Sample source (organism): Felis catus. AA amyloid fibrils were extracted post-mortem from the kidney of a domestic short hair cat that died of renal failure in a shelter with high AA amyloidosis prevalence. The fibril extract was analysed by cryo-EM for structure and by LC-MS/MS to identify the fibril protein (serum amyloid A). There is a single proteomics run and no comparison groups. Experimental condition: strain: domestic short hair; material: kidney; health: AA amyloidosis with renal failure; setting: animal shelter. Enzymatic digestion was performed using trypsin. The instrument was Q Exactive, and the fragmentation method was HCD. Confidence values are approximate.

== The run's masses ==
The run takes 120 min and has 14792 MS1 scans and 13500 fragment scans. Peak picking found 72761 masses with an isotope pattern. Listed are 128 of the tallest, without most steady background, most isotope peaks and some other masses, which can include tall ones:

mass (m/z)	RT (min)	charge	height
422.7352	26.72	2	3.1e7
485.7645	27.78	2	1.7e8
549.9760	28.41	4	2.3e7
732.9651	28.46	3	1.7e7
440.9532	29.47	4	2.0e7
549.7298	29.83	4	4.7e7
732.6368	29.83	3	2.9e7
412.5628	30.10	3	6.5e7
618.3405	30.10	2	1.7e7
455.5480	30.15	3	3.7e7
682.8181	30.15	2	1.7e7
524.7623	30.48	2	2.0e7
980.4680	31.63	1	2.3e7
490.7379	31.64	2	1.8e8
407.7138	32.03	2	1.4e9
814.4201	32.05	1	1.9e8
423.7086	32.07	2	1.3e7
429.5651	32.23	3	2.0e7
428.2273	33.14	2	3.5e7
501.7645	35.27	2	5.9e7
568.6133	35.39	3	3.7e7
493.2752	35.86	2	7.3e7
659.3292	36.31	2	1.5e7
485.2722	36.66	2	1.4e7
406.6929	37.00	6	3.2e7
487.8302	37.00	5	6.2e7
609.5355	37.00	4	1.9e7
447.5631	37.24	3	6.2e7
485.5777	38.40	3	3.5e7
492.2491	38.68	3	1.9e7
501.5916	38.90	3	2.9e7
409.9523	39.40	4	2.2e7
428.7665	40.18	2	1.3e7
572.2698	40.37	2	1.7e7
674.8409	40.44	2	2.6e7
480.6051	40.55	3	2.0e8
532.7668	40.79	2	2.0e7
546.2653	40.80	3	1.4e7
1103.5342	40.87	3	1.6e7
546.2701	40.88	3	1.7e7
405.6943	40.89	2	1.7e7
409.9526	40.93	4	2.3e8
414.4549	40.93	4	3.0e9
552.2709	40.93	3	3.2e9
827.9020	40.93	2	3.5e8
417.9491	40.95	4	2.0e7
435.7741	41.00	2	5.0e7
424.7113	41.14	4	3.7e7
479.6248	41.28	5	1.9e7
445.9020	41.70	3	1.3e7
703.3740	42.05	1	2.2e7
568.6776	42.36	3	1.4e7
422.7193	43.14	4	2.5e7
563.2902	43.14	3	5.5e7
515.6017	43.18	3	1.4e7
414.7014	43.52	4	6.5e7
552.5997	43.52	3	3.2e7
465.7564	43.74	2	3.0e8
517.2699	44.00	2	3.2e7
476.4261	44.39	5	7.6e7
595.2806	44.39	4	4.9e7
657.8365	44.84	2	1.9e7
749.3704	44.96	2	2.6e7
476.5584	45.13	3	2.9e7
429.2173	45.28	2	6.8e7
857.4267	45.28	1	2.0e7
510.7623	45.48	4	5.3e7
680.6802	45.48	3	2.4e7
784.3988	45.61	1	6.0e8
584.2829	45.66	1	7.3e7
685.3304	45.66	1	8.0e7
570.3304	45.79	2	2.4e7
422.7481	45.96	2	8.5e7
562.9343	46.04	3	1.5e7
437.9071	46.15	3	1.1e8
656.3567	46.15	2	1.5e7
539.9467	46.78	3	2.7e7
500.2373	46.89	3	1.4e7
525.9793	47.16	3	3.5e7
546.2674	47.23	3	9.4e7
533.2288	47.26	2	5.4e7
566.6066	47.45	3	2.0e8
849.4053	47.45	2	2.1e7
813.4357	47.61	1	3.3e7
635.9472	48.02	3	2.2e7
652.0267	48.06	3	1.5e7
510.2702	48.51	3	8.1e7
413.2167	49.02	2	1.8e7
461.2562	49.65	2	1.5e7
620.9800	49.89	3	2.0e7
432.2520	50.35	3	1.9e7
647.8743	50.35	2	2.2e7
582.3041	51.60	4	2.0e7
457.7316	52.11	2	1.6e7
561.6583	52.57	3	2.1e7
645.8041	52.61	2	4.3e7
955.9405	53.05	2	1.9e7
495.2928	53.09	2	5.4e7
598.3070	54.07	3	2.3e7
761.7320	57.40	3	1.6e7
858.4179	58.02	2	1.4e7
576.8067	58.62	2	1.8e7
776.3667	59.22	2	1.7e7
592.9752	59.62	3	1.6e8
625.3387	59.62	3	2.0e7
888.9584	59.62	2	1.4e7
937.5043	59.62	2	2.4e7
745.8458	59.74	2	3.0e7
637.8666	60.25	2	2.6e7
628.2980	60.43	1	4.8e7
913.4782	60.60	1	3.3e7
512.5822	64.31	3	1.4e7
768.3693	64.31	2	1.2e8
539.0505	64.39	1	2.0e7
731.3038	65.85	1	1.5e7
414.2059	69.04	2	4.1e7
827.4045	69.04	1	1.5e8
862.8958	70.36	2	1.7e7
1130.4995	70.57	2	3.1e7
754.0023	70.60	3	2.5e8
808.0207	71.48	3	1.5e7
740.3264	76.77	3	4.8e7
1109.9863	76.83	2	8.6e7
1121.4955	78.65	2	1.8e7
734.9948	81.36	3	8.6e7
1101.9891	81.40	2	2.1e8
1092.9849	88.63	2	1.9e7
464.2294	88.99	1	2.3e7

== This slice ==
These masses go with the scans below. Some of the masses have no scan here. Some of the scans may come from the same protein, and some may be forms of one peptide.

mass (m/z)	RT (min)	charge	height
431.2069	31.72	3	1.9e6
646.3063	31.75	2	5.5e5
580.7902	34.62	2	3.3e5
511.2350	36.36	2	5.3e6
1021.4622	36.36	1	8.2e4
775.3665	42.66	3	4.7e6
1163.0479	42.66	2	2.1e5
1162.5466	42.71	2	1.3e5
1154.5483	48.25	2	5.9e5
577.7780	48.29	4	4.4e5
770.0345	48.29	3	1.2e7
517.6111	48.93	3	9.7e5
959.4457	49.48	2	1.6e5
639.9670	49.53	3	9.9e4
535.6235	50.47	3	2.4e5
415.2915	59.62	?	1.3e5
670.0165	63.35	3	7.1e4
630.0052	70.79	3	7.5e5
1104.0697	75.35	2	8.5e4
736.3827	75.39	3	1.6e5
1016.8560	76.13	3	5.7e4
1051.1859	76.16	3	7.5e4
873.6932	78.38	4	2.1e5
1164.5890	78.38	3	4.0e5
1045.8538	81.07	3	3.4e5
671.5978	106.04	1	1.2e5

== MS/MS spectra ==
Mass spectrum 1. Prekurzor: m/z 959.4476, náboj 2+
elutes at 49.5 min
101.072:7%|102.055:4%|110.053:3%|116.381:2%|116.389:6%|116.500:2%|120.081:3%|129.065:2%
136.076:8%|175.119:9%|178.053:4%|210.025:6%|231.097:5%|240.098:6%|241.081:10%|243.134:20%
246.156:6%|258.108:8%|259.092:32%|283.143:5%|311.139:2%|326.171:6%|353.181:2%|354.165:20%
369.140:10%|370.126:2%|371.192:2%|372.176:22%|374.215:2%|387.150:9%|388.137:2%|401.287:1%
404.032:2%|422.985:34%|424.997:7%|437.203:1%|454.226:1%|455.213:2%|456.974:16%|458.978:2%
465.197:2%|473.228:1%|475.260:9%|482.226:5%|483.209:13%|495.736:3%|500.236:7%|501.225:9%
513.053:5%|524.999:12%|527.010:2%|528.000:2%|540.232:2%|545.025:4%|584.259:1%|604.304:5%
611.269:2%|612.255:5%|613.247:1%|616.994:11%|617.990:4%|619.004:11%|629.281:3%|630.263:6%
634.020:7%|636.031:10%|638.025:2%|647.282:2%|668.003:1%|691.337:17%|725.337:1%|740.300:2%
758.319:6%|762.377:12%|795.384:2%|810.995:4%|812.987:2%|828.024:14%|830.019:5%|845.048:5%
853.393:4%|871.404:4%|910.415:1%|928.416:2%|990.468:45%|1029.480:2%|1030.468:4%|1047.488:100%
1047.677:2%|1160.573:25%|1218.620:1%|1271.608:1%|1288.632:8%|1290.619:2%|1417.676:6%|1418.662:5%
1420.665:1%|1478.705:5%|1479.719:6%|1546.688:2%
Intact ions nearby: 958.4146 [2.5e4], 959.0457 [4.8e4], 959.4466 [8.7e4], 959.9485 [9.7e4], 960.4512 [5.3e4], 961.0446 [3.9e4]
Best candidate: EELEEQLGPMASETQAR
Confidence in the match: near certain
Lower-ranked matches: none close
Fragment ions: Q immonium 101.072 | a1 102.055 | y1 175.119 | a2 231.097 | int(EQ-H2O) 240.098 | b2-H2O 241.081 | int(EL) 243.134 | y2 246.156 | int(EQ) 258.108 | b2 259.092 | int(EQL-H2O) 353.181 | b3-H2O 354.165 | int(EEQ-H2O) 369.140 | int(EQL) 371.192 | b3 372.176 | y3 374.215 | int(EEQ) 387.150 | y4 475.260 | b4-H2O 483.209 | y9^2+ 495.736 | int(LEEQ) 500.236 | y5 604.304 | b5-H2O 612.255 | b5 630.263 | y6 691.337 | b6 758.319 | y7 762.377 | b7-H2O 853.393 | b7 871.404 | b8-H2O 910.415 | y9 990.468 | y10-H2O 1029.480 | y10-NH3 1030.468 | y10 1047.488 | y11 1160.573 | y12-NH3 1271.608 | y12 1288.632 | y13 1417.676

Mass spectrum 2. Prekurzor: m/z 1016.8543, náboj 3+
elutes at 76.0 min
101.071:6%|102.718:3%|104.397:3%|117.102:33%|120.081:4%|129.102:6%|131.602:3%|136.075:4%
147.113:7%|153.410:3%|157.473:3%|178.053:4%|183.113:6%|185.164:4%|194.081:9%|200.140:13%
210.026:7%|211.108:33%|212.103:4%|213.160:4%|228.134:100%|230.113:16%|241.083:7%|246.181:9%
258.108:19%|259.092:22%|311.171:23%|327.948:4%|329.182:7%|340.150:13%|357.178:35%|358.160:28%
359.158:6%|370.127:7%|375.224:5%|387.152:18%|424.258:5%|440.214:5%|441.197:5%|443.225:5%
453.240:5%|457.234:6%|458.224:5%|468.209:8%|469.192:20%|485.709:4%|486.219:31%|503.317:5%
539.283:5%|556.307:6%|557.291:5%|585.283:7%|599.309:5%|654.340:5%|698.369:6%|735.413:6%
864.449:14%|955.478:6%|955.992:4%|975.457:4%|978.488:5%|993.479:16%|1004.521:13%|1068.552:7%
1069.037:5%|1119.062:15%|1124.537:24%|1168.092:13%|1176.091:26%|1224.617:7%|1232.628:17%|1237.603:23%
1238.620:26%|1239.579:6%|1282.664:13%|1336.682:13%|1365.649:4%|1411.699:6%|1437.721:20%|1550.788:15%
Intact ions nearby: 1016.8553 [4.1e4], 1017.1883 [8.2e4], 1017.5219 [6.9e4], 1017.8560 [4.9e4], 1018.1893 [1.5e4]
Best candidate: VQEEVLNTQVTQELTVLMEETMKEVK
Confidence in the match: near certain
Lower-ranked matches: none close
Fragment ions: Q immonium 101.071 | y1-H2O 129.102 | y1 147.113 | int(VL-CO) 185.164 | a2 200.140 | b2-NH3 211.108 | int(TQ-H2O) 212.103 | int(VL) 213.160 | b2 228.134 | int(TQ) 230.113 | int(EE-H2O) 241.083 | y2 246.181 | int(QE) 258.108 | int(EE) 259.092 | a3 329.182 | b3-NH3 340.150 | b3 357.178 | int(EEV) 358.160 | int(TQE) 359.158 | y3 375.224 | int(QEE) 387.152 | int(NTQV) 443.225 | a4 458.224 | b4-H2O 468.209 | b4-NH3 469.192 | b4 486.219 | y4 503.317 | a5 557.291 | b5 585.283 | b6 698.369 | y6 735.413 | y7 864.449 | y8 993.479 | y17^2+ 1004.521 | y18^2+ 1068.552 | y19^2+ 1119.062 | y9 1124.537 | y20^2+ 1176.091 | b11-NH3 1224.617 | y21^2+ 1232.628 | y10 1237.603 | y11 1336.682 | y12 1437.721 | y13 1550.788

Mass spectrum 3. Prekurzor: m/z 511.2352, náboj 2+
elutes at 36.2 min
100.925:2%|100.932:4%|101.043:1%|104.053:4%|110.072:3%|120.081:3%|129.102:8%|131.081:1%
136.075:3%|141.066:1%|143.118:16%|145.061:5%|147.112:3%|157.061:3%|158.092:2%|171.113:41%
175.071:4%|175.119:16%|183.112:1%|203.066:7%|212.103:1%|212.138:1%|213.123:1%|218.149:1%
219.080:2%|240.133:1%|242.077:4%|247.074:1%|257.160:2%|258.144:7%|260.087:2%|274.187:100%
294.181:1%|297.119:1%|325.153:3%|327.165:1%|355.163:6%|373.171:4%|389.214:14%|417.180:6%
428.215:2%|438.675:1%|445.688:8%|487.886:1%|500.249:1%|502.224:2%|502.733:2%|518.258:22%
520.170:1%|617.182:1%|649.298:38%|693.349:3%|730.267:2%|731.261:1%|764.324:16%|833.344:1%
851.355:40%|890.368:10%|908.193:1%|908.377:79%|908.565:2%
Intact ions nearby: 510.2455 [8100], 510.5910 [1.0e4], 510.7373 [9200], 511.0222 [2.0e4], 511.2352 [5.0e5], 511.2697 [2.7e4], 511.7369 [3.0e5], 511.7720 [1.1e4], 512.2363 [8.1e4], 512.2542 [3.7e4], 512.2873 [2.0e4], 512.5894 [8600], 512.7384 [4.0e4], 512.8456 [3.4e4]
Best candidate: LGSDMEDVR
Confidence in the match: near certain
Lower-ranked matches: none close
Fragment ions: M immonium 104.053 | a2 143.118 | int(GS) 145.061 | y1-NH3 158.092 | b2 171.113 | int(SD-CO) 175.071 | y1 175.119 | int(SD) 203.066 | int(DM-CO) 219.080 | b3-H2O 240.133 | int(GSD-H2O) 242.077 | int(DM) 247.074 | y2-NH3 257.160 | b3 258.144 | int(GSD) 260.087 | y2 274.187 | y5^2+ 325.153 | b4-H2O 355.163 | b4 373.171 | y3 389.214 | y7-H2O^2+ 417.180 | y8-H2O^2+ 445.688 | y4-H2O 500.249 | prec-H2O^2+ 502.224 | y4 518.258 | y5 649.298 | b7-H2O 730.267 | y6 764.324 | y7-H2O 833.344 | y7 851.355 | y8-H2O 890.368 | y8 908.377

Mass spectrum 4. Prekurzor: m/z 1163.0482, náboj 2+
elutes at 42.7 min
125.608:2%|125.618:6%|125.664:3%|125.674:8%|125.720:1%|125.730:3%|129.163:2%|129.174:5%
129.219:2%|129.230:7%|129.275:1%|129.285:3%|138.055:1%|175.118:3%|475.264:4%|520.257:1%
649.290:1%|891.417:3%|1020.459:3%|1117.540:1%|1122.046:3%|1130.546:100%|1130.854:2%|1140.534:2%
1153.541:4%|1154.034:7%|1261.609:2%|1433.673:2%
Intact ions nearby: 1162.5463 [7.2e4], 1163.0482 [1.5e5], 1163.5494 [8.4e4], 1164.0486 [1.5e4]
Best candidate: AYREELEEQLGPM(ox)ASETQAR at M+1
Confidence in the match: likely
Lower-ranked matches: AYREELEEQLGP(ox)MASETQAR at M+1 (long shot)
Positional isomers that this scan does not fully resolve.
Fragment ions under the best match: y1 175.118 | y4 475.264 | b4 520.257 | b5 649.290 | b7 891.417 | b8 1020.459 | prec-CH4SO^2+ 1130.546 | prec-H2O^2+ 1153.541 | prec-NH3^2+ 1154.034 | b10 1261.609 | y13 1433.673

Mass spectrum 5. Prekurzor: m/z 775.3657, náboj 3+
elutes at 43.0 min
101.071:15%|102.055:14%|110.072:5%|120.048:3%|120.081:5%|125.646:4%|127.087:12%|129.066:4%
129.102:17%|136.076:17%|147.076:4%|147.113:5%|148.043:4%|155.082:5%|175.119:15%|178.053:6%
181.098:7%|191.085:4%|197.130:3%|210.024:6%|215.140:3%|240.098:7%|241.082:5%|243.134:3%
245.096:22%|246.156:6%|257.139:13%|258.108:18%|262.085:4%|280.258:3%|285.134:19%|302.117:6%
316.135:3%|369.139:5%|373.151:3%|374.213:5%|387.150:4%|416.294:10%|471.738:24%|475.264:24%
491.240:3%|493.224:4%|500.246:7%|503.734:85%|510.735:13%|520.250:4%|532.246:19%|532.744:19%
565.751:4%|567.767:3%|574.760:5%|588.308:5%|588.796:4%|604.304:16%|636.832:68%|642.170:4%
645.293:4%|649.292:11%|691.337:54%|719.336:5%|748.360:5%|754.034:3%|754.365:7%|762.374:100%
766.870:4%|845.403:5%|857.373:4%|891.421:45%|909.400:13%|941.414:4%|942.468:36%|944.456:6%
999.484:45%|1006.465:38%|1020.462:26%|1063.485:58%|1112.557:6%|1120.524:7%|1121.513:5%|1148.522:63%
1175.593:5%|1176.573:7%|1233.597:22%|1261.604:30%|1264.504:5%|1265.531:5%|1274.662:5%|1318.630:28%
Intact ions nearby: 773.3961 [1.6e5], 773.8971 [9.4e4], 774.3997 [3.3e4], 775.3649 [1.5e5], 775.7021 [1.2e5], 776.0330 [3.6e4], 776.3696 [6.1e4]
Against scan 1, this peptide measures about 406.19 Da heavier. Shared peaks include that scan's y1, y2, y3, y4, y5 and y6.
Best candidate: AYREELEEQLGPM(ox)ASETQAR
Confidence in the match: near certain
Lower-ranked matches: none close
Fragment ions: Q immonium 101.071 | E immonium 102.055 | int(GP-CO) 127.087 | Y immonium 136.076 | int(GP) 155.082 | y1 175.119 | int(EL-CO) 215.140 | int(EQ-H2O) 240.098 | int(EL) 243.134 | int(PM(ox)) 245.096 | y2 246.156 | int(EQ) 258.108 | int(GPM(ox)) 302.117 | int(EEQ-H2O) 369.139 | int(GPM(ox)A) 373.151 | y3 374.213 | int(EEQ) 387.150 | y9-CH4SO^2+ 471.738 | y4 475.264 | y10-CH4SO^2+ 500.246 | y9^2+ 503.734 | b8^2+ 510.735 | b4 520.250 | y10^2+ 532.246 | y10^2+ 13C 532.744 | b9^2+ 574.760 | y5 604.304 | b5 649.292 | y6 691.337 | prec-CH4SO^3+ 754.034 | prec-CH4SO^3+ 13C 754.365 | b6 762.374 | b7 891.421 | y8 909.400 | y9-CH4SO 942.468 | y10-CH4SO 999.484 | y9 1006.465 | b8 1020.462 | y10 1063.485 | a9 1120.524 | b9 1148.522 | y11 1176.573 | b10 1261.604 | b11 1318.630

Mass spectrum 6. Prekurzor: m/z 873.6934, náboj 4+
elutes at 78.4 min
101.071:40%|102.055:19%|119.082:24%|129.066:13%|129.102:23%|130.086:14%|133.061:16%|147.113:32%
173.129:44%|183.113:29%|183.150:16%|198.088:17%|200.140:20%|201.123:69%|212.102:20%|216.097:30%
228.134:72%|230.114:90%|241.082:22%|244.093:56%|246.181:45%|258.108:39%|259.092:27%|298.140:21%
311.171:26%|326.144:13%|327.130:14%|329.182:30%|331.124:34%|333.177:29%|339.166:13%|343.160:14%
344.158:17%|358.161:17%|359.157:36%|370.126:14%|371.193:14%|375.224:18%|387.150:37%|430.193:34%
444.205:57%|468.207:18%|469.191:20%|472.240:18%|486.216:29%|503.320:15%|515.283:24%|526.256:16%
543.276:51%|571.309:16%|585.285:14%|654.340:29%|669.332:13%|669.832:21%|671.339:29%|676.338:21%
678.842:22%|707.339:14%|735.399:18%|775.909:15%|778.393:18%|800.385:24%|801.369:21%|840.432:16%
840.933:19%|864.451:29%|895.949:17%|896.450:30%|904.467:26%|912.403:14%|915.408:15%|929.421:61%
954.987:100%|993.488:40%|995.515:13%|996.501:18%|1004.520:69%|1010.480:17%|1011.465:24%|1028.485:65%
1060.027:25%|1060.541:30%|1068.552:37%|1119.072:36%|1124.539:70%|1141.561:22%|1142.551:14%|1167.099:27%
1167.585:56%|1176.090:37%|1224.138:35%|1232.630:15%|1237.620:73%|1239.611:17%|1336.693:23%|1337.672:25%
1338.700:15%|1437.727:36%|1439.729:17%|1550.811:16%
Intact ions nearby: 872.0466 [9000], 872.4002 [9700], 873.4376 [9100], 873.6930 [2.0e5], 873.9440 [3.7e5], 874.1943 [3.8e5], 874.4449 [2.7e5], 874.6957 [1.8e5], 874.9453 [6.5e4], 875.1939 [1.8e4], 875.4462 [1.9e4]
Against scan 2, the neutral mass is about 443.20 Da heavier. Shared peaks include that scan's y11, y12, y13, y17^2+, y18^2+, y19^2+, y20^2+ and y21^2+. Shifted by that mass: that scan's b2 to 671.339 (b6 here), b3 to 800.385 (b7 here), b4 to 929.421 (b8 here), b5 to 1028.485 (b9 here), b6 to 1141.561 (b10 here).
Best candidate: LSDQVQEEVLNTQVTQELTVLMEETMKEVK
Confidence in the match: near certain
Lower-ranked matches: none close
Fragment ions: Q immonium 101.071 | E immonium 102.055 | y1-H2O 129.102 | y1-NH3 130.086 | y1 147.113 | a2 173.129 | b2-H2O 183.113 | int(NT-H2O) 198.088 | int(QV-CO) 200.140 | b2 201.123 | int(TQ-H2O) 212.102 | int(NT) 216.097 | int(QV) 228.134 | int(TQ) 230.114 | int(EE-H2O) 241.082 | int(DQ) 244.093 | y2 246.181 | int(QE) 258.108 | int(EE) 259.092 | b3-H2O 298.140 | int(LNT-H2O) 311.171 | int(NTQ-H2O) 326.144 | int(LNT) 329.182 | int(SDQ) 331.124 | int(DQV) 343.160 | int(NTQ) 344.158 | int(EEV) 358.161 | int(TQE) 359.157 | int(QEL) 371.193 | y3 375.224 | int(QEE) 387.150 | int(SDQV) 430.193 | b4 444.205 | int(TQEL) 472.240 | int(VQEE) 486.216 | y4 503.320 | a5 515.283 | b5-NH3 526.256 | b5 543.276 | b6 671.339 | y6 735.399 | y13^2+ 775.909 | b7 800.385 | y14^2+ 840.432 | y14^2+ 13C 840.933 | y7 864.451 | y15-NH3^2+ 895.949 | y15-NH3^2+ 13C 896.450 | y15^2+ 904.467 | b8-NH3 912.403 | b8 929.421 | y16^2+ 954.987 | y8 993.488 | y17-H2O^2+ 995.515 | y17^2+ 1004.520 | b9-H2O 1010.480 | b9-NH3 1011.465 | b9 1028.485 | y18-NH3^2+ 1060.027 | y18^2+ 1068.552 | y19^2+ 1119.072 | y9 1124.539 | b10 1141.561 | y20-H2O^2+ 1167.099 | y20-NH3^2+ 1167.585 | y20^2+ 1176.090 | y21-NH3^2+ 1224.138 | y21^2+ 1232.630 | y10 1237.620 | y11 1336.693 | y23-H2O^2+ 1337.672 | y12 1437.727 | y13 1550.811

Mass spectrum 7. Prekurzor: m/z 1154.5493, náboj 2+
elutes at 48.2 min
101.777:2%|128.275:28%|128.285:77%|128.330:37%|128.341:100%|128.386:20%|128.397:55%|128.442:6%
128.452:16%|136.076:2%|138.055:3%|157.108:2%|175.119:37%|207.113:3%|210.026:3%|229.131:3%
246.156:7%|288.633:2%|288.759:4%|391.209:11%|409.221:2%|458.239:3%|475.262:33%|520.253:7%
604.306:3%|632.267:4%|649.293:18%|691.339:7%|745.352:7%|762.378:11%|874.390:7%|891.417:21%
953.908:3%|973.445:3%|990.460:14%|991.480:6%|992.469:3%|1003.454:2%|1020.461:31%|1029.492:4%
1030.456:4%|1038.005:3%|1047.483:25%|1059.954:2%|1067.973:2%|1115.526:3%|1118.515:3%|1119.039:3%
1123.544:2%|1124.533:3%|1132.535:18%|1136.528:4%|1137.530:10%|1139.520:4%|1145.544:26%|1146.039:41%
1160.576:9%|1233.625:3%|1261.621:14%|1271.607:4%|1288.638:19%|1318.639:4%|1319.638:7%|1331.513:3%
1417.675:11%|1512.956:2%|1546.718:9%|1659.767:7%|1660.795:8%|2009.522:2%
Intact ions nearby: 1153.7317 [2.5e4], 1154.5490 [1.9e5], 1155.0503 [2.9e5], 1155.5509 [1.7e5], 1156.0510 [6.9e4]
Compared with scan 5, this peptide measures about 15.99 Da lighter. The peaks in common include that scan's b8, b10, b11, y1, y2, y4, y5 and y6. Shifted by that mass: that scan's y9 to 990.460, y10 to 1047.483, y11 to 1160.576.
Best candidate: AYREELEEQLGPMASETQAR
Confidence in the match: near certain
Lower-ranked matches: none close
Fragment ions: Y immonium 136.076 | y1-H2O 157.108 | y1 175.119 | a2 207.113 | y2-NH3 229.131 | y2 246.156 | b3 391.209 | y4-NH3 458.239 | y4 475.262 | b4 520.253 | y5 604.306 | b5-NH3 632.267 | b5 649.293 | y6 691.339 | b6-NH3 745.352 | b6 762.378 | b7-NH3 874.390 | b7 891.417 | y9-NH3 973.445 | y9 990.460 | a8 992.469 | b8 1020.461 | y10-H2O 1029.492 | y10-NH3 1030.456 | y10 1047.483 | y19^2+ 1119.039 | prec-H2O^2+ 1145.544 | prec-NH3^2+ 1146.039 | y11 1160.576 | b10 1261.621 | y12-NH3 1271.607 | y12 1288.638 | b11 1318.639 | b11 13C 1319.638 | y13 1417.675 | b13 1546.718

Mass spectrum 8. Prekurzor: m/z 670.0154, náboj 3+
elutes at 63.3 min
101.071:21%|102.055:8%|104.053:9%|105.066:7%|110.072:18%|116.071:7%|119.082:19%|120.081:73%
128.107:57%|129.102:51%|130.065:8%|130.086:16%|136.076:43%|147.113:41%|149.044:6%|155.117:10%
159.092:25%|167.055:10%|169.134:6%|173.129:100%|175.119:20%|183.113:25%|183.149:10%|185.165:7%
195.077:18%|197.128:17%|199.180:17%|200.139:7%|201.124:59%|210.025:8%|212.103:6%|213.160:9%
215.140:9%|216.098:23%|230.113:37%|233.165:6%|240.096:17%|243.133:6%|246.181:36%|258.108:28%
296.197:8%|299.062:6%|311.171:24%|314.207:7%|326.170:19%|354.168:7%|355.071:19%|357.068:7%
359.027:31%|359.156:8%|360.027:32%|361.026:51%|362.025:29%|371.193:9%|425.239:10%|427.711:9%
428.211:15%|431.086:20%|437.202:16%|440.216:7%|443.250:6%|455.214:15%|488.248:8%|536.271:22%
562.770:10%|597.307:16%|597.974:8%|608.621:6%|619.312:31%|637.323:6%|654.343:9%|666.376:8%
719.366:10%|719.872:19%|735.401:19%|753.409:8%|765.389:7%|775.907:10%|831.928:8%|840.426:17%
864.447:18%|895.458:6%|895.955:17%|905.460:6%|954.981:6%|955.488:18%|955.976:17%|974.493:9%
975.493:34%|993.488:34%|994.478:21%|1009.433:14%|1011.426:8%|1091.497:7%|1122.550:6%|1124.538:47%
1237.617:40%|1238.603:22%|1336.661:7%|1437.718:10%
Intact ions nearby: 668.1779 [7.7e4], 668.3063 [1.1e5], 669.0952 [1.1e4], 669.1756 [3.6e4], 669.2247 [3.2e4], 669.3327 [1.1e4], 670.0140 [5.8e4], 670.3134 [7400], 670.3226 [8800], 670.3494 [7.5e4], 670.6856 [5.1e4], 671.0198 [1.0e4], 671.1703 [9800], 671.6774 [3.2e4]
Compared with scan 2, the neutral mass is about 1040.52 Da lighter. Shared peaks include that scan's y2, y6, y7, y8, y9, y10, y11 and y12.
Best candidate: VTQELTVLMEETMKEVK
Confidence in the match: near certain
Lower-ranked matches: none close
Fragment ions: Q immonium 101.071 | E immonium 102.055 | M immonium 104.053 | y1-H2O 129.102 | y1-NH3 130.086 | y1 147.113 | a2 173.129 | b2-H2O 183.113 | b2 201.124 | y2 246.181 | int(LTV-H2O) 296.197 | b3-H2O 311.171 | int(LTV) 314.207 | int(TQE) 359.156 | int(QEL) 371.193 | b4-H2O 440.216 | int(ELTV) 443.250 | y8-H2O^2+ 488.248 | y9^2+ 562.770 | y10^2+ 619.312 | b6-H2O 654.343 | y12^2+ 719.366 | y6 735.401 | b7-H2O 753.409 | y13^2+ 775.907 | y14-NH3^2+ 831.928 | y14^2+ 840.426 | y7 864.447 | y15-H2O^2+ 895.458 | y15-NH3^2+ 895.955 | y16^2+ 954.981 | y8-H2O 975.493 | y8 993.488 | y9 1124.538 | y10 1237.617 | y11 1336.661 | y12 1437.718

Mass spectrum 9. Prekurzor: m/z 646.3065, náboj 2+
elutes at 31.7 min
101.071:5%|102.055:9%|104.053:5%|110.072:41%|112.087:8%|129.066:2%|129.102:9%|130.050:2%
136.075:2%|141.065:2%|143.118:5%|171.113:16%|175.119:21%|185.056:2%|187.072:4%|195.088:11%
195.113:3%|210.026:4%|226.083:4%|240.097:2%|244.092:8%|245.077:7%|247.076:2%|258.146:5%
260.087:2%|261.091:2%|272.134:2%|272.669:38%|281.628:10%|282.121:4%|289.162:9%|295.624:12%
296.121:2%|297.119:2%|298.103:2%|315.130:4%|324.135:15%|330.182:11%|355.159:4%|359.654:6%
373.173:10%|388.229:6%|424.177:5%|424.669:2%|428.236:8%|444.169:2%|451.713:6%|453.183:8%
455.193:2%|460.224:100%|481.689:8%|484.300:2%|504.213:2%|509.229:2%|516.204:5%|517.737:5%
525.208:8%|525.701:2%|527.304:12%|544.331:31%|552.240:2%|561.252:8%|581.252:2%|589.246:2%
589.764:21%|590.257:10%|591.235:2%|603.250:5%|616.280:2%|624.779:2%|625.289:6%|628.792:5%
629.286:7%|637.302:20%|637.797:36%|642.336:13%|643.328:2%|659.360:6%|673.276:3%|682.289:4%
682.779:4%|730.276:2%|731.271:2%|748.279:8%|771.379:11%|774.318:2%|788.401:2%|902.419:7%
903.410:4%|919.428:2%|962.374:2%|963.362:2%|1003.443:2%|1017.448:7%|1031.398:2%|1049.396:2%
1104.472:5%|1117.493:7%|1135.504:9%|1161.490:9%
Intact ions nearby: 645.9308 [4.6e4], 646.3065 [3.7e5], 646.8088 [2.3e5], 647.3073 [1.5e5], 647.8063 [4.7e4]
Compared with scan 3, this peptide measures about 270.14 Da heavier. The peaks in common include scan 3's b2, b3, b4 and y1. Shifted by that mass, divided by the ion's charge: scan 3's y2 to 544.331 (y4 here), y3 to 659.360 (y5 here), y4 to 788.401 (y6 here), y5^2+ to 460.224 (y7^2+ here).
Best candidate: LGSDMEDVRNR
Confidence in the match: near certain
Lower-ranked matches: none close
Fragment ions: E immonium 102.055 | M immonium 104.053 | R-NH3 immonium 112.087 | a2 143.118 | b2 171.113 | y1 175.119 | int(ED) 245.077 | int(DM) 247.076 | b3 258.146 | int(GSD) 260.087 | int(ME) 261.091 | y2-NH3 272.134 | y2 289.162 | y5^2+ 330.182 | b4-H2O 355.159 | b4 373.173 | y3-NH3 428.236 | y7-NH3^2+ 451.713 | y7^2+ 460.224 | b5 504.213 | y8-NH3^2+ 509.229 | y8^2+ 517.737 | y4-NH3 527.304 | y4 544.331 | y9^2+ 561.252 | y10-NH3^2+ 581.252 | y10^2+ 589.764 | prec-H2O^2+ 637.302 | prec-NH3^2+ 637.797 | y5-NH3 642.336 | y5 659.360 | b7-H2O 730.276 | b7 748.279 | y6-NH3 771.379 | y6 788.401 | y7-NH3 902.419 | b9 1003.443 | y8-NH3 1017.448 | y9-NH3 1104.472 | b10 1117.493 | y10-NH3 1161.490

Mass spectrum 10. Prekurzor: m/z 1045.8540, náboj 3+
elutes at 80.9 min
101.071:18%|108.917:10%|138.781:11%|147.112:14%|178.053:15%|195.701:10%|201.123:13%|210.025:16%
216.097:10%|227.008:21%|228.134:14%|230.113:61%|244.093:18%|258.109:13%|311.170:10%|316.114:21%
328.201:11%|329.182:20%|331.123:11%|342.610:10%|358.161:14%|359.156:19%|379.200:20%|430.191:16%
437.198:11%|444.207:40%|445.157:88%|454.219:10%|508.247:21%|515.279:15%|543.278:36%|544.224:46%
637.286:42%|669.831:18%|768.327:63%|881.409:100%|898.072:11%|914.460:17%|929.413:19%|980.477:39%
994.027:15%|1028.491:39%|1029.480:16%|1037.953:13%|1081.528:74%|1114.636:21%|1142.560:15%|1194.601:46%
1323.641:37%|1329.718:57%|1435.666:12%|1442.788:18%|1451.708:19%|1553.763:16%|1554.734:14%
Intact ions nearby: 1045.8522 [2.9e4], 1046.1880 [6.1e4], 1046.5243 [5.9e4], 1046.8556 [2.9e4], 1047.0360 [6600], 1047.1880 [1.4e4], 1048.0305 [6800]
Relative to scan 6, this peptide measures about 356.20 Da lighter. Shared peaks include that scan's b2, b4, b5, b8, b9 and y1. Shifted by that mass: scan 6's y6 to 379.200 (y3 here), y7 to 508.247 (y4 here), y8 to 637.286 (y5 here), y9 to 768.327 (y6 here), y10 to 881.409 (y7 here).
Best candidate: LSDQVQEEVLNTQVTQELTVLMEETMK
Confidence in the match: near certain
Lower-ranked matches: none close
Fragment ions: Q immonium 101.071 | y1 147.112 | b2 201.123 | int(NT) 216.097 | int(QV) 228.134 | int(TQ) 230.113 | int(DQ) 244.093 | int(QE) 258.109 | int(LNT-H2O) 311.170 | int(LNT) 329.182 | int(SDQ) 331.123 | int(EEV) 358.161 | int(TQE) 359.156 | y3 379.200 | int(SDQV) 430.191 | b4 444.207 | y4 508.247 | a5 515.279 | b5 543.278 | y5 637.286 | y6 768.327 | y7 881.409 | b8 929.413 | y8 980.477 | b9 1028.491 | y9 1081.528 | y10 1194.601 | y11 1323.641 | y12 1451.708

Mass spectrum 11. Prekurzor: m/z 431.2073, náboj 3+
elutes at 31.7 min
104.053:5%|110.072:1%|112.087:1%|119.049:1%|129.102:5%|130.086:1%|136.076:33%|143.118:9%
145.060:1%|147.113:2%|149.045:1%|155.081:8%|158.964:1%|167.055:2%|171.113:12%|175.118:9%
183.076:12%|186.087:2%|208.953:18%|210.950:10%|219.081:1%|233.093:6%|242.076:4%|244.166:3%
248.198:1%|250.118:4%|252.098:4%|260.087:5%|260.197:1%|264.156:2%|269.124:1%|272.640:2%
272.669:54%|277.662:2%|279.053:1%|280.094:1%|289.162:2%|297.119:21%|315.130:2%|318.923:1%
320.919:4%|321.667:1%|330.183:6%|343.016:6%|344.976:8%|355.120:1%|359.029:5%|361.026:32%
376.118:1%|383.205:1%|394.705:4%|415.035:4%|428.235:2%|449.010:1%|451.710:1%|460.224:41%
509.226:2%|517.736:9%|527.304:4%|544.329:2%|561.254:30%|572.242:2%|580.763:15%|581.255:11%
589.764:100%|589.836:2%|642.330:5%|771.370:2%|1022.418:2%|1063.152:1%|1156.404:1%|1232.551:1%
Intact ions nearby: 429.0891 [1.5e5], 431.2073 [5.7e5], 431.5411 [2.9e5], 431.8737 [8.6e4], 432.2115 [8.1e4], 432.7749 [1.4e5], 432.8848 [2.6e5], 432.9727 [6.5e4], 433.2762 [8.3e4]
The same neutral mass as scan 9, at another charge and at about the same time. The peaks in common include scan 9's y1, y2, y4, y5^2+, y7^2+, y8^2+, y9^2+ and y10^2+.
Best candidate: LGSDMEDVRNR
Confidence in the match: near certain
Lower-ranked matches: none close
Fragment ions: M immonium 104.053 | R-NH3 immonium 112.087 | a2 143.118 | int(GS) 145.060 | b2 171.113 | y1 175.118 | int(GSD-H2O) 242.076 | int(GSD) 260.087 | y4-NH3^2+ 264.156 | y4^2+ 272.669 | y2 289.162 | y5-NH3^2+ 321.667 | y5^2+ 330.183 | int(DME) 376.118 | y6^2+ 394.705 | y3-NH3 428.235 | y7-NH3^2+ 451.710 | y7^2+ 460.224 | y8-NH3^2+ 509.226 | y8^2+ 517.736 | y4-NH3 527.304 | y4 544.329 | y9^2+ 561.254 | y10-H2O^2+ 580.763 | y10-NH3^2+ 581.255 | y10^2+ 589.764 | y5-NH3 642.330 | y6-NH3 771.370

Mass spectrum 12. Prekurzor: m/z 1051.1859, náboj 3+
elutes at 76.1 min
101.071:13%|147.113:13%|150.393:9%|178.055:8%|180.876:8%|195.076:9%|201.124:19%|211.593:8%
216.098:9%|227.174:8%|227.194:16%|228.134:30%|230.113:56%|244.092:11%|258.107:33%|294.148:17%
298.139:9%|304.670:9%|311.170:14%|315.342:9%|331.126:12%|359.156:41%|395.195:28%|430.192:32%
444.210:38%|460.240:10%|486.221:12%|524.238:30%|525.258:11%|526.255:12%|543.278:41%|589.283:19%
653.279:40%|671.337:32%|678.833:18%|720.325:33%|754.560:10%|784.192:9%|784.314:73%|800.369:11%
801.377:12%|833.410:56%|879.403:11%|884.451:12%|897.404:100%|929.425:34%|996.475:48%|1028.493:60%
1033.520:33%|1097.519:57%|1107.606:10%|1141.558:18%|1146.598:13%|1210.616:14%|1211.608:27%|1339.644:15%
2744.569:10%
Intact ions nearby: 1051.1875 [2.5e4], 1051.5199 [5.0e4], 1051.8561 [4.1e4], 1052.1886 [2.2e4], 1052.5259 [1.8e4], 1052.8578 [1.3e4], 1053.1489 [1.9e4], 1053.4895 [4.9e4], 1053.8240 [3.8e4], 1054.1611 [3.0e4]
Against scan 10, the neutral mass is about 16.00 Da heavier. Shared peaks include scan 10's b2, b4, b5, b8, b9 and y1. Shifted by that mass: that scan's y3 to 395.195, y4 to 524.238, y5 to 653.279, y6 to 784.314, y7 to 897.404.
Best candidate: LSDQVQEEVLNTQVTQELTVLMEETM(ox)K
Confidence in the match: near certain
Lower-ranked matches: none close
Fragment ions: Q immonium 101.071 | y1 147.113 | b2 201.124 | int(NT) 216.098 | int(QV) 228.134 | int(TQ) 230.113 | int(DQ) 244.092 | int(QE) 258.107 | y2 294.148 | b3-H2O 298.139 | int(SDQ) 331.126 | int(TQE) 359.156 | y3 395.195 | int(SDQV) 430.192 | b4 444.210 | y4-CH4SO 460.240 | int(VQEE) 486.221 | y4 524.238 | b5-H2O 525.258 | b5-NH3 526.255 | b5 543.278 | y5-CH4SO 589.283 | y5 653.279 | b6 671.337 | y6-CH4SO 720.325 | y6 784.314 | b7 800.369 | y7-CH4SO 833.410 | y7-H2O 879.403 | y7 897.404 | b8 929.425 | y8 996.475 | b9 1028.493 | y9-CH4SO 1033.520 | y9 1097.519 | b10 1141.558 | y10 1210.616 | y11 1339.644

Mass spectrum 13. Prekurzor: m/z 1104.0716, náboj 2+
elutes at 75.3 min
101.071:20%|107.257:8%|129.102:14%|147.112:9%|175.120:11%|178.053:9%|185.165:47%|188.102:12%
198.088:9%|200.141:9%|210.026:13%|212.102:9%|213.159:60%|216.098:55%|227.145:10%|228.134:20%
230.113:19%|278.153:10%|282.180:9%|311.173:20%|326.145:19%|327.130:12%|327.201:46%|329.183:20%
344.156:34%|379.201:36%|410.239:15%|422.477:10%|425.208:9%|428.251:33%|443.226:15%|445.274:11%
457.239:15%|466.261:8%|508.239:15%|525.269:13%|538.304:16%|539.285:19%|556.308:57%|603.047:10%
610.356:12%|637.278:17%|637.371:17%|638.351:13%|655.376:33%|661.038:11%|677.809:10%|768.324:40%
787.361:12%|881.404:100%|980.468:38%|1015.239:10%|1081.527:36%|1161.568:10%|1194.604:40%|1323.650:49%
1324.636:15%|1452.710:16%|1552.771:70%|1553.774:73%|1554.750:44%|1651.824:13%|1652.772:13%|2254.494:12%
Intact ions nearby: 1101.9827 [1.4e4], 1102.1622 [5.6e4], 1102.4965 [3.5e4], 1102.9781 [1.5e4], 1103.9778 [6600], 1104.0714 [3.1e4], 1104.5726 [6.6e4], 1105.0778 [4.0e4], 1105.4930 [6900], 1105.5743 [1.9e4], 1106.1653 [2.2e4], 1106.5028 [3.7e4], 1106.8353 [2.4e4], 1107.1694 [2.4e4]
Relative to scan 10, this peptide measures about 928.41 Da lighter. Recurring here: that scan's y4, y5, y6, y7, y8, y9, y10 and y11.
Best candidate: VLNTQVTQELTVLMEETMK
Confidence in the match: near certain
Lower-ranked matches: none close
Fragment ions: Q immonium 101.071 | y1-H2O 129.102 | y1 147.112 | a2 185.165 | int(NT-CO) 188.102 | int(NT-H2O) 198.088 | int(LN-CO) 200.141 | int(TQ-H2O) 212.102 | b2 213.159 | int(NT) 216.098 | int(LN) 228.134 | int(TQ) 230.113 | y2 278.153 | int(LNT-H2O) 311.173 | int(NTQ-H2O) 326.145 | b3 327.201 | int(LNT) 329.183 | int(NTQ) 344.156 | y3 379.201 | b4-H2O 410.239 | b4 428.251 | int(NTQV) 443.226 | int(LNTQ) 457.239 | y4 508.239 | b5-H2O 538.304 | b5-NH3 539.285 | b5 556.308 | y5 637.278 | b6-H2O 637.371 | b6-NH3 638.351 | b6 655.376 | y6 768.324 | y7 881.404 | y8 980.468 | y9 1081.527 | y10 1194.604 | y11 1323.650 | y13 1552.771 | y13 13C 1553.774 | y14 1651.824

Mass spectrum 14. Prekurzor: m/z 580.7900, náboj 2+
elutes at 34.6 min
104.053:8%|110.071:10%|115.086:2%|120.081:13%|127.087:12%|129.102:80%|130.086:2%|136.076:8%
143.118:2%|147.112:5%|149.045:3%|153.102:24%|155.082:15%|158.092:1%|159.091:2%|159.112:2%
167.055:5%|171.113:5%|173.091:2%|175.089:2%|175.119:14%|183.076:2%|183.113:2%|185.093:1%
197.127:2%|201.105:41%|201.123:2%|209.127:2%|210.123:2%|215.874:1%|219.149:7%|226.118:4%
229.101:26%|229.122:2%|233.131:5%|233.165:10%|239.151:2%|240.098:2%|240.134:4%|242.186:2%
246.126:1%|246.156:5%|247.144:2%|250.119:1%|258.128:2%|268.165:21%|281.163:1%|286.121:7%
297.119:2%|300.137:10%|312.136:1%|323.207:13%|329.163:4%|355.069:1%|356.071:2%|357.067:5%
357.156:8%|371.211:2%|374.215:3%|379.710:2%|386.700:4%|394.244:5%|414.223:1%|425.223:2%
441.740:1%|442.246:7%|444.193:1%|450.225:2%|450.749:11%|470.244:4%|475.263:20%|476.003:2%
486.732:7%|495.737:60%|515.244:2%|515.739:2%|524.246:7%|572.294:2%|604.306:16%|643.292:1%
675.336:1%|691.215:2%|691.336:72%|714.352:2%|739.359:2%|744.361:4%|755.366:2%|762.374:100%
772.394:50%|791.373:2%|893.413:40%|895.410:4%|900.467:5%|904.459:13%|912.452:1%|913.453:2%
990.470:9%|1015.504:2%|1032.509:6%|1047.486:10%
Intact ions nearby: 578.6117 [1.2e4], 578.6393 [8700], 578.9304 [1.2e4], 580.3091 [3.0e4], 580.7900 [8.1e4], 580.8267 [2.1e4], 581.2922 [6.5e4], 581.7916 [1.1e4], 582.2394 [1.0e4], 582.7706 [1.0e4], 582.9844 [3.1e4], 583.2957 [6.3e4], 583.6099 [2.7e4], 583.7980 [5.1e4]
Against scan 1, the neutral mass is about 757.32 Da lighter. The peaks in common include scan 1's y3, y4, y5, y6, y7, y9, y9^2+ and y10.
Best candidate: LGPMASETQAR
Confidence in the match: near certain
Lower-ranked matches: none close
Fragment ions: M immonium 104.053 | int(GP-CO) 127.087 | a2 143.118 | b2-H2O 153.102 | int(GP) 155.082 | y1-NH3 158.092 | b2 171.113 | y1 175.119 | int(PM-CO) 201.105 | int(PM) 229.101 | y2 246.156 | b3 268.165 | int(GPM) 286.121 | int(PMA) 300.137 | y3 374.215 | a5 442.246 | b5 470.244 | y4 475.263 | y9-H2O^2+ 486.732 | y9^2+ 495.737 | y10-H2O^2+ 515.244 | y10-NH3^2+ 515.739 | y10^2+ 524.246 | y5 604.306 | y6 691.336 | y7-H2O 744.361 | y7 762.374 | y8 893.413 | y9 990.470 | y10 1047.486

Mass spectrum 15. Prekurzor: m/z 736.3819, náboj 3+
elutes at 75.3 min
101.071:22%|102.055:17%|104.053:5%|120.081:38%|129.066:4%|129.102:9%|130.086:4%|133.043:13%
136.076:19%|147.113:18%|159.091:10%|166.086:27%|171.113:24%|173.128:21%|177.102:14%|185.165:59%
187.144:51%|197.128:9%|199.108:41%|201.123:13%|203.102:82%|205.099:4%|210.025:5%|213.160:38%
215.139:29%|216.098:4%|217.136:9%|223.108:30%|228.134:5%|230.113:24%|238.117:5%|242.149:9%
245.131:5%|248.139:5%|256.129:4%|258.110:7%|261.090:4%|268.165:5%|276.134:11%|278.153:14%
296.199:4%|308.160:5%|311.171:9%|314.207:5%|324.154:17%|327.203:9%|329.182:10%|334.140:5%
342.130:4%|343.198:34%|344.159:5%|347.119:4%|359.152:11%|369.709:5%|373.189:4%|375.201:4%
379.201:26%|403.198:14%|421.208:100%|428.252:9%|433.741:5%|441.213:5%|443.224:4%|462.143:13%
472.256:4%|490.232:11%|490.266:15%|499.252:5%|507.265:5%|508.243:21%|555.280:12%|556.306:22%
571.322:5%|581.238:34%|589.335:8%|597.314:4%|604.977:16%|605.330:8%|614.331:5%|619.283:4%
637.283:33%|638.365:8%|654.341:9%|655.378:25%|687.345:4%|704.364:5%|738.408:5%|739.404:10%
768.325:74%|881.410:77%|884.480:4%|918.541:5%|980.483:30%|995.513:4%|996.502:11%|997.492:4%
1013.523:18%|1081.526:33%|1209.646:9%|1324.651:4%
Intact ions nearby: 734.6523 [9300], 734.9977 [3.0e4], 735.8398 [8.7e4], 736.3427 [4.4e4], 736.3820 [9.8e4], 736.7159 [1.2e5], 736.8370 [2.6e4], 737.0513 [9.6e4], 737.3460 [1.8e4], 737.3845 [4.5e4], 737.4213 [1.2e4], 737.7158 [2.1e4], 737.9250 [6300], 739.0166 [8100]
Same neutral mass as scan 13, at another charge and at about the same time. Recurring here: that scan's y2, y3, y4, y5, y6, y7, y8 and y9.
Best candidate: VLNTQVTQELTVLMEETMK
Confidence in the match: near certain
Lower-ranked matches: none close
Fragment ions: Q immonium 101.071 | E immonium 102.055 | M immonium 104.053 | y1-H2O 129.102 | y1-NH3 130.086 | y1 147.113 | a2 185.165 | b2 213.160 | y2 278.153 | int(LTV-H2O) 296.199 | int(LNT-H2O) 311.171 | int(LTV) 314.207 | b3 327.203 | int(LNT) 329.182 | int(NTQ) 344.159 | y3 379.201 | b4 428.252 | y7^2+ 441.213 | int(NTQV) 443.224 | y4-H2O 490.232 | y4 508.243 | b5 556.306 | y5 637.283 | b6 655.378 | b7-H2O 738.408 | b7-NH3 739.404 | y6 768.325 | y7 881.410 | b8 884.480 | y8 980.483 | b9-H2O 995.513 | b9-NH3 996.502 | b9 1013.523 | y9 1081.526 | b11-H2O 1209.646

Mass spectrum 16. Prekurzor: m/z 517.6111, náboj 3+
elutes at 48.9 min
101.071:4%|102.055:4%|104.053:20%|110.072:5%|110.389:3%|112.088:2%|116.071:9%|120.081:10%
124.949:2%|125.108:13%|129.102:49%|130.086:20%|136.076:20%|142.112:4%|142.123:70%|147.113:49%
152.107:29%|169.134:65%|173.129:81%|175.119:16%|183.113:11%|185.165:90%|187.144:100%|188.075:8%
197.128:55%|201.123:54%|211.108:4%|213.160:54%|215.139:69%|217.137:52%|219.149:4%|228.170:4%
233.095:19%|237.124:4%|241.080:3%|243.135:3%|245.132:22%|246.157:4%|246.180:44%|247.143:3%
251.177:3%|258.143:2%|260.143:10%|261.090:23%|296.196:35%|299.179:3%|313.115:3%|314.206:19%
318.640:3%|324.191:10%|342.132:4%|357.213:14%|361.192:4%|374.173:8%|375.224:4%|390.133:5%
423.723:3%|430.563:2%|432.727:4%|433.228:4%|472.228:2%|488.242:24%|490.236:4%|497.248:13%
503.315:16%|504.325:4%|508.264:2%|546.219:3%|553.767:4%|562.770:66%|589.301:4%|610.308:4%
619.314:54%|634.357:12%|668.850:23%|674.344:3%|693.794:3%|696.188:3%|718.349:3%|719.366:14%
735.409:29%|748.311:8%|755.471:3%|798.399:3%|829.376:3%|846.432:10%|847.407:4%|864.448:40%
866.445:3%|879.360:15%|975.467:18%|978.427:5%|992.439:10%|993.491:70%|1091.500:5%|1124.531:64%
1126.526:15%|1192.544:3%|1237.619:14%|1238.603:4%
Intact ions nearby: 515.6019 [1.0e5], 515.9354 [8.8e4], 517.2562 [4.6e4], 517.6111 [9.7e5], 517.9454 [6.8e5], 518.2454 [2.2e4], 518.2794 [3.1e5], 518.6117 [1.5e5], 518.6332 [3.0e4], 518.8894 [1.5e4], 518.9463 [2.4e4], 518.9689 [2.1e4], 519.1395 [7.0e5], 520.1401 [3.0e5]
Against scan 8, this peptide measures about 457.21 Da lighter. Shared peaks include scan 8's y6, y7, y8, y9, y9^2+, y10, y10^2+ and y12^2+.
Best candidate: LTVLMEETMKEVK
Confidence in the match: near certain
Lower-ranked matches: none close
Fragment ions: E immonium 102.055 | M immonium 104.053 | y1-H2O 129.102 | y1-NH3 130.086 | y1 147.113 | int(TV-CO) 173.129 | int(TV-H2O) 183.113 | int(VL-CO) 185.165 | a2 187.144 | b2-H2O 197.128 | int(TV) 201.123 | int(VL) 213.160 | b2 215.139 | int(LM-CO) 217.137 | y2-H2O 228.170 | int(TM) 233.095 | int(LM) 245.132 | y2 246.180 | int(KE) 258.143 | int(MK) 260.143 | int(ME) 261.090 | b3-H2O 296.196 | b3 314.206 | y3-H2O 357.213 | int(TMK) 361.192 | int(LME) 374.173 | y3 375.224 | int(MEE) 390.133 | y7-H2O^2+ 423.723 | y7^2+ 432.727 | y7^2+ 13C 433.228 | y8-H2O^2+ 488.242 | int(ETMK) 490.236 | y8^2+ 497.248 | y4 503.315 | y9-H2O^2+ 553.767 | y9^2+ 562.770 | y10-H2O^2+ 610.308 | y10^2+ 619.314 | y5 634.357 | y11^2+ 668.850 | y12^2+ 719.366 | y6 735.409 | b7-H2O 798.399 | y7-H2O 846.432 | y7 864.448 | y8 993.491 | y9 1124.531 | y10 1237.619

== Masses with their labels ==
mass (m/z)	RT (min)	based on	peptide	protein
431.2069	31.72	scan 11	LGSDMEDVRNR	NOP53
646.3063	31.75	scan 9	LGSDMEDVRNR	NOP53
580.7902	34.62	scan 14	LGPMASETQAR	NOP53
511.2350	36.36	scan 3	LGSDMEDVR	NOP53
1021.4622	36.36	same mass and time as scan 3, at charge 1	LGSDMEDVR	NOP53
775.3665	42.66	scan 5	AYREELEEQLGPM(ox)ASETQAR	NOP53
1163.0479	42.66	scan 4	AYREELEEQLGPM(ox)ASETQAR at M+1 (site uncertain)	NOP53
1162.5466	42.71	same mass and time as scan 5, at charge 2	AYREELEEQLGPM(ox)ASETQAR	NOP53
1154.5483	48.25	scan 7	AYREELEEQLGPMASETQAR	NOP53
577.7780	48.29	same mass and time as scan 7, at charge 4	AYREELEEQLGPMASETQAR	NOP53
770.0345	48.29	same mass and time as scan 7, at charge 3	AYREELEEQLGPMASETQAR	NOP53
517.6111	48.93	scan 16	LTVLMEETMKEVK	NOP53
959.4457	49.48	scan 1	EELEEQLGPMASETQAR	NOP53
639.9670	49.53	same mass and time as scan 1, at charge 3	EELEEQLGPMASETQAR	NOP53
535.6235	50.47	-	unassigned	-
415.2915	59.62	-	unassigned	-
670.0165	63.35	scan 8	VTQELTVLMEETMKEVK	NOP53
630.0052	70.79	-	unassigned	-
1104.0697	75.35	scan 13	VLNTQVTQELTVLMEETMK	NOP53
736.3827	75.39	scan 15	VLNTQVTQELTVLMEETMK	NOP53
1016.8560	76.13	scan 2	VQEEVLNTQVTQELTVLMEETMKEVK	NOP53
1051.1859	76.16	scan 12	LSDQVQEEVLNTQVTQELTVLMEETM(ox)K	NOP53
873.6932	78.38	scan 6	LSDQVQEEVLNTQVTQELTVLMEETMKEVK	NOP53
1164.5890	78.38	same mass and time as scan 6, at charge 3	LSDQVQEEVLNTQVTQELTVLMEETMKEVK	NOP53
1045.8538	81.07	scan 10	LSDQVQEEVLNTQVTQELTVLMEETMK	NOP53
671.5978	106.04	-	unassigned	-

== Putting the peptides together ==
- Scans 1, 2, 3, 4, 5, 6, 7, 8, 9, 10, 11, 12, 13, 14, 15 and 16: 11 peptides of Apolipoprotein E (NOP53, A0ABI7Y791). These scans cover residues 59-119 of its 293 residues.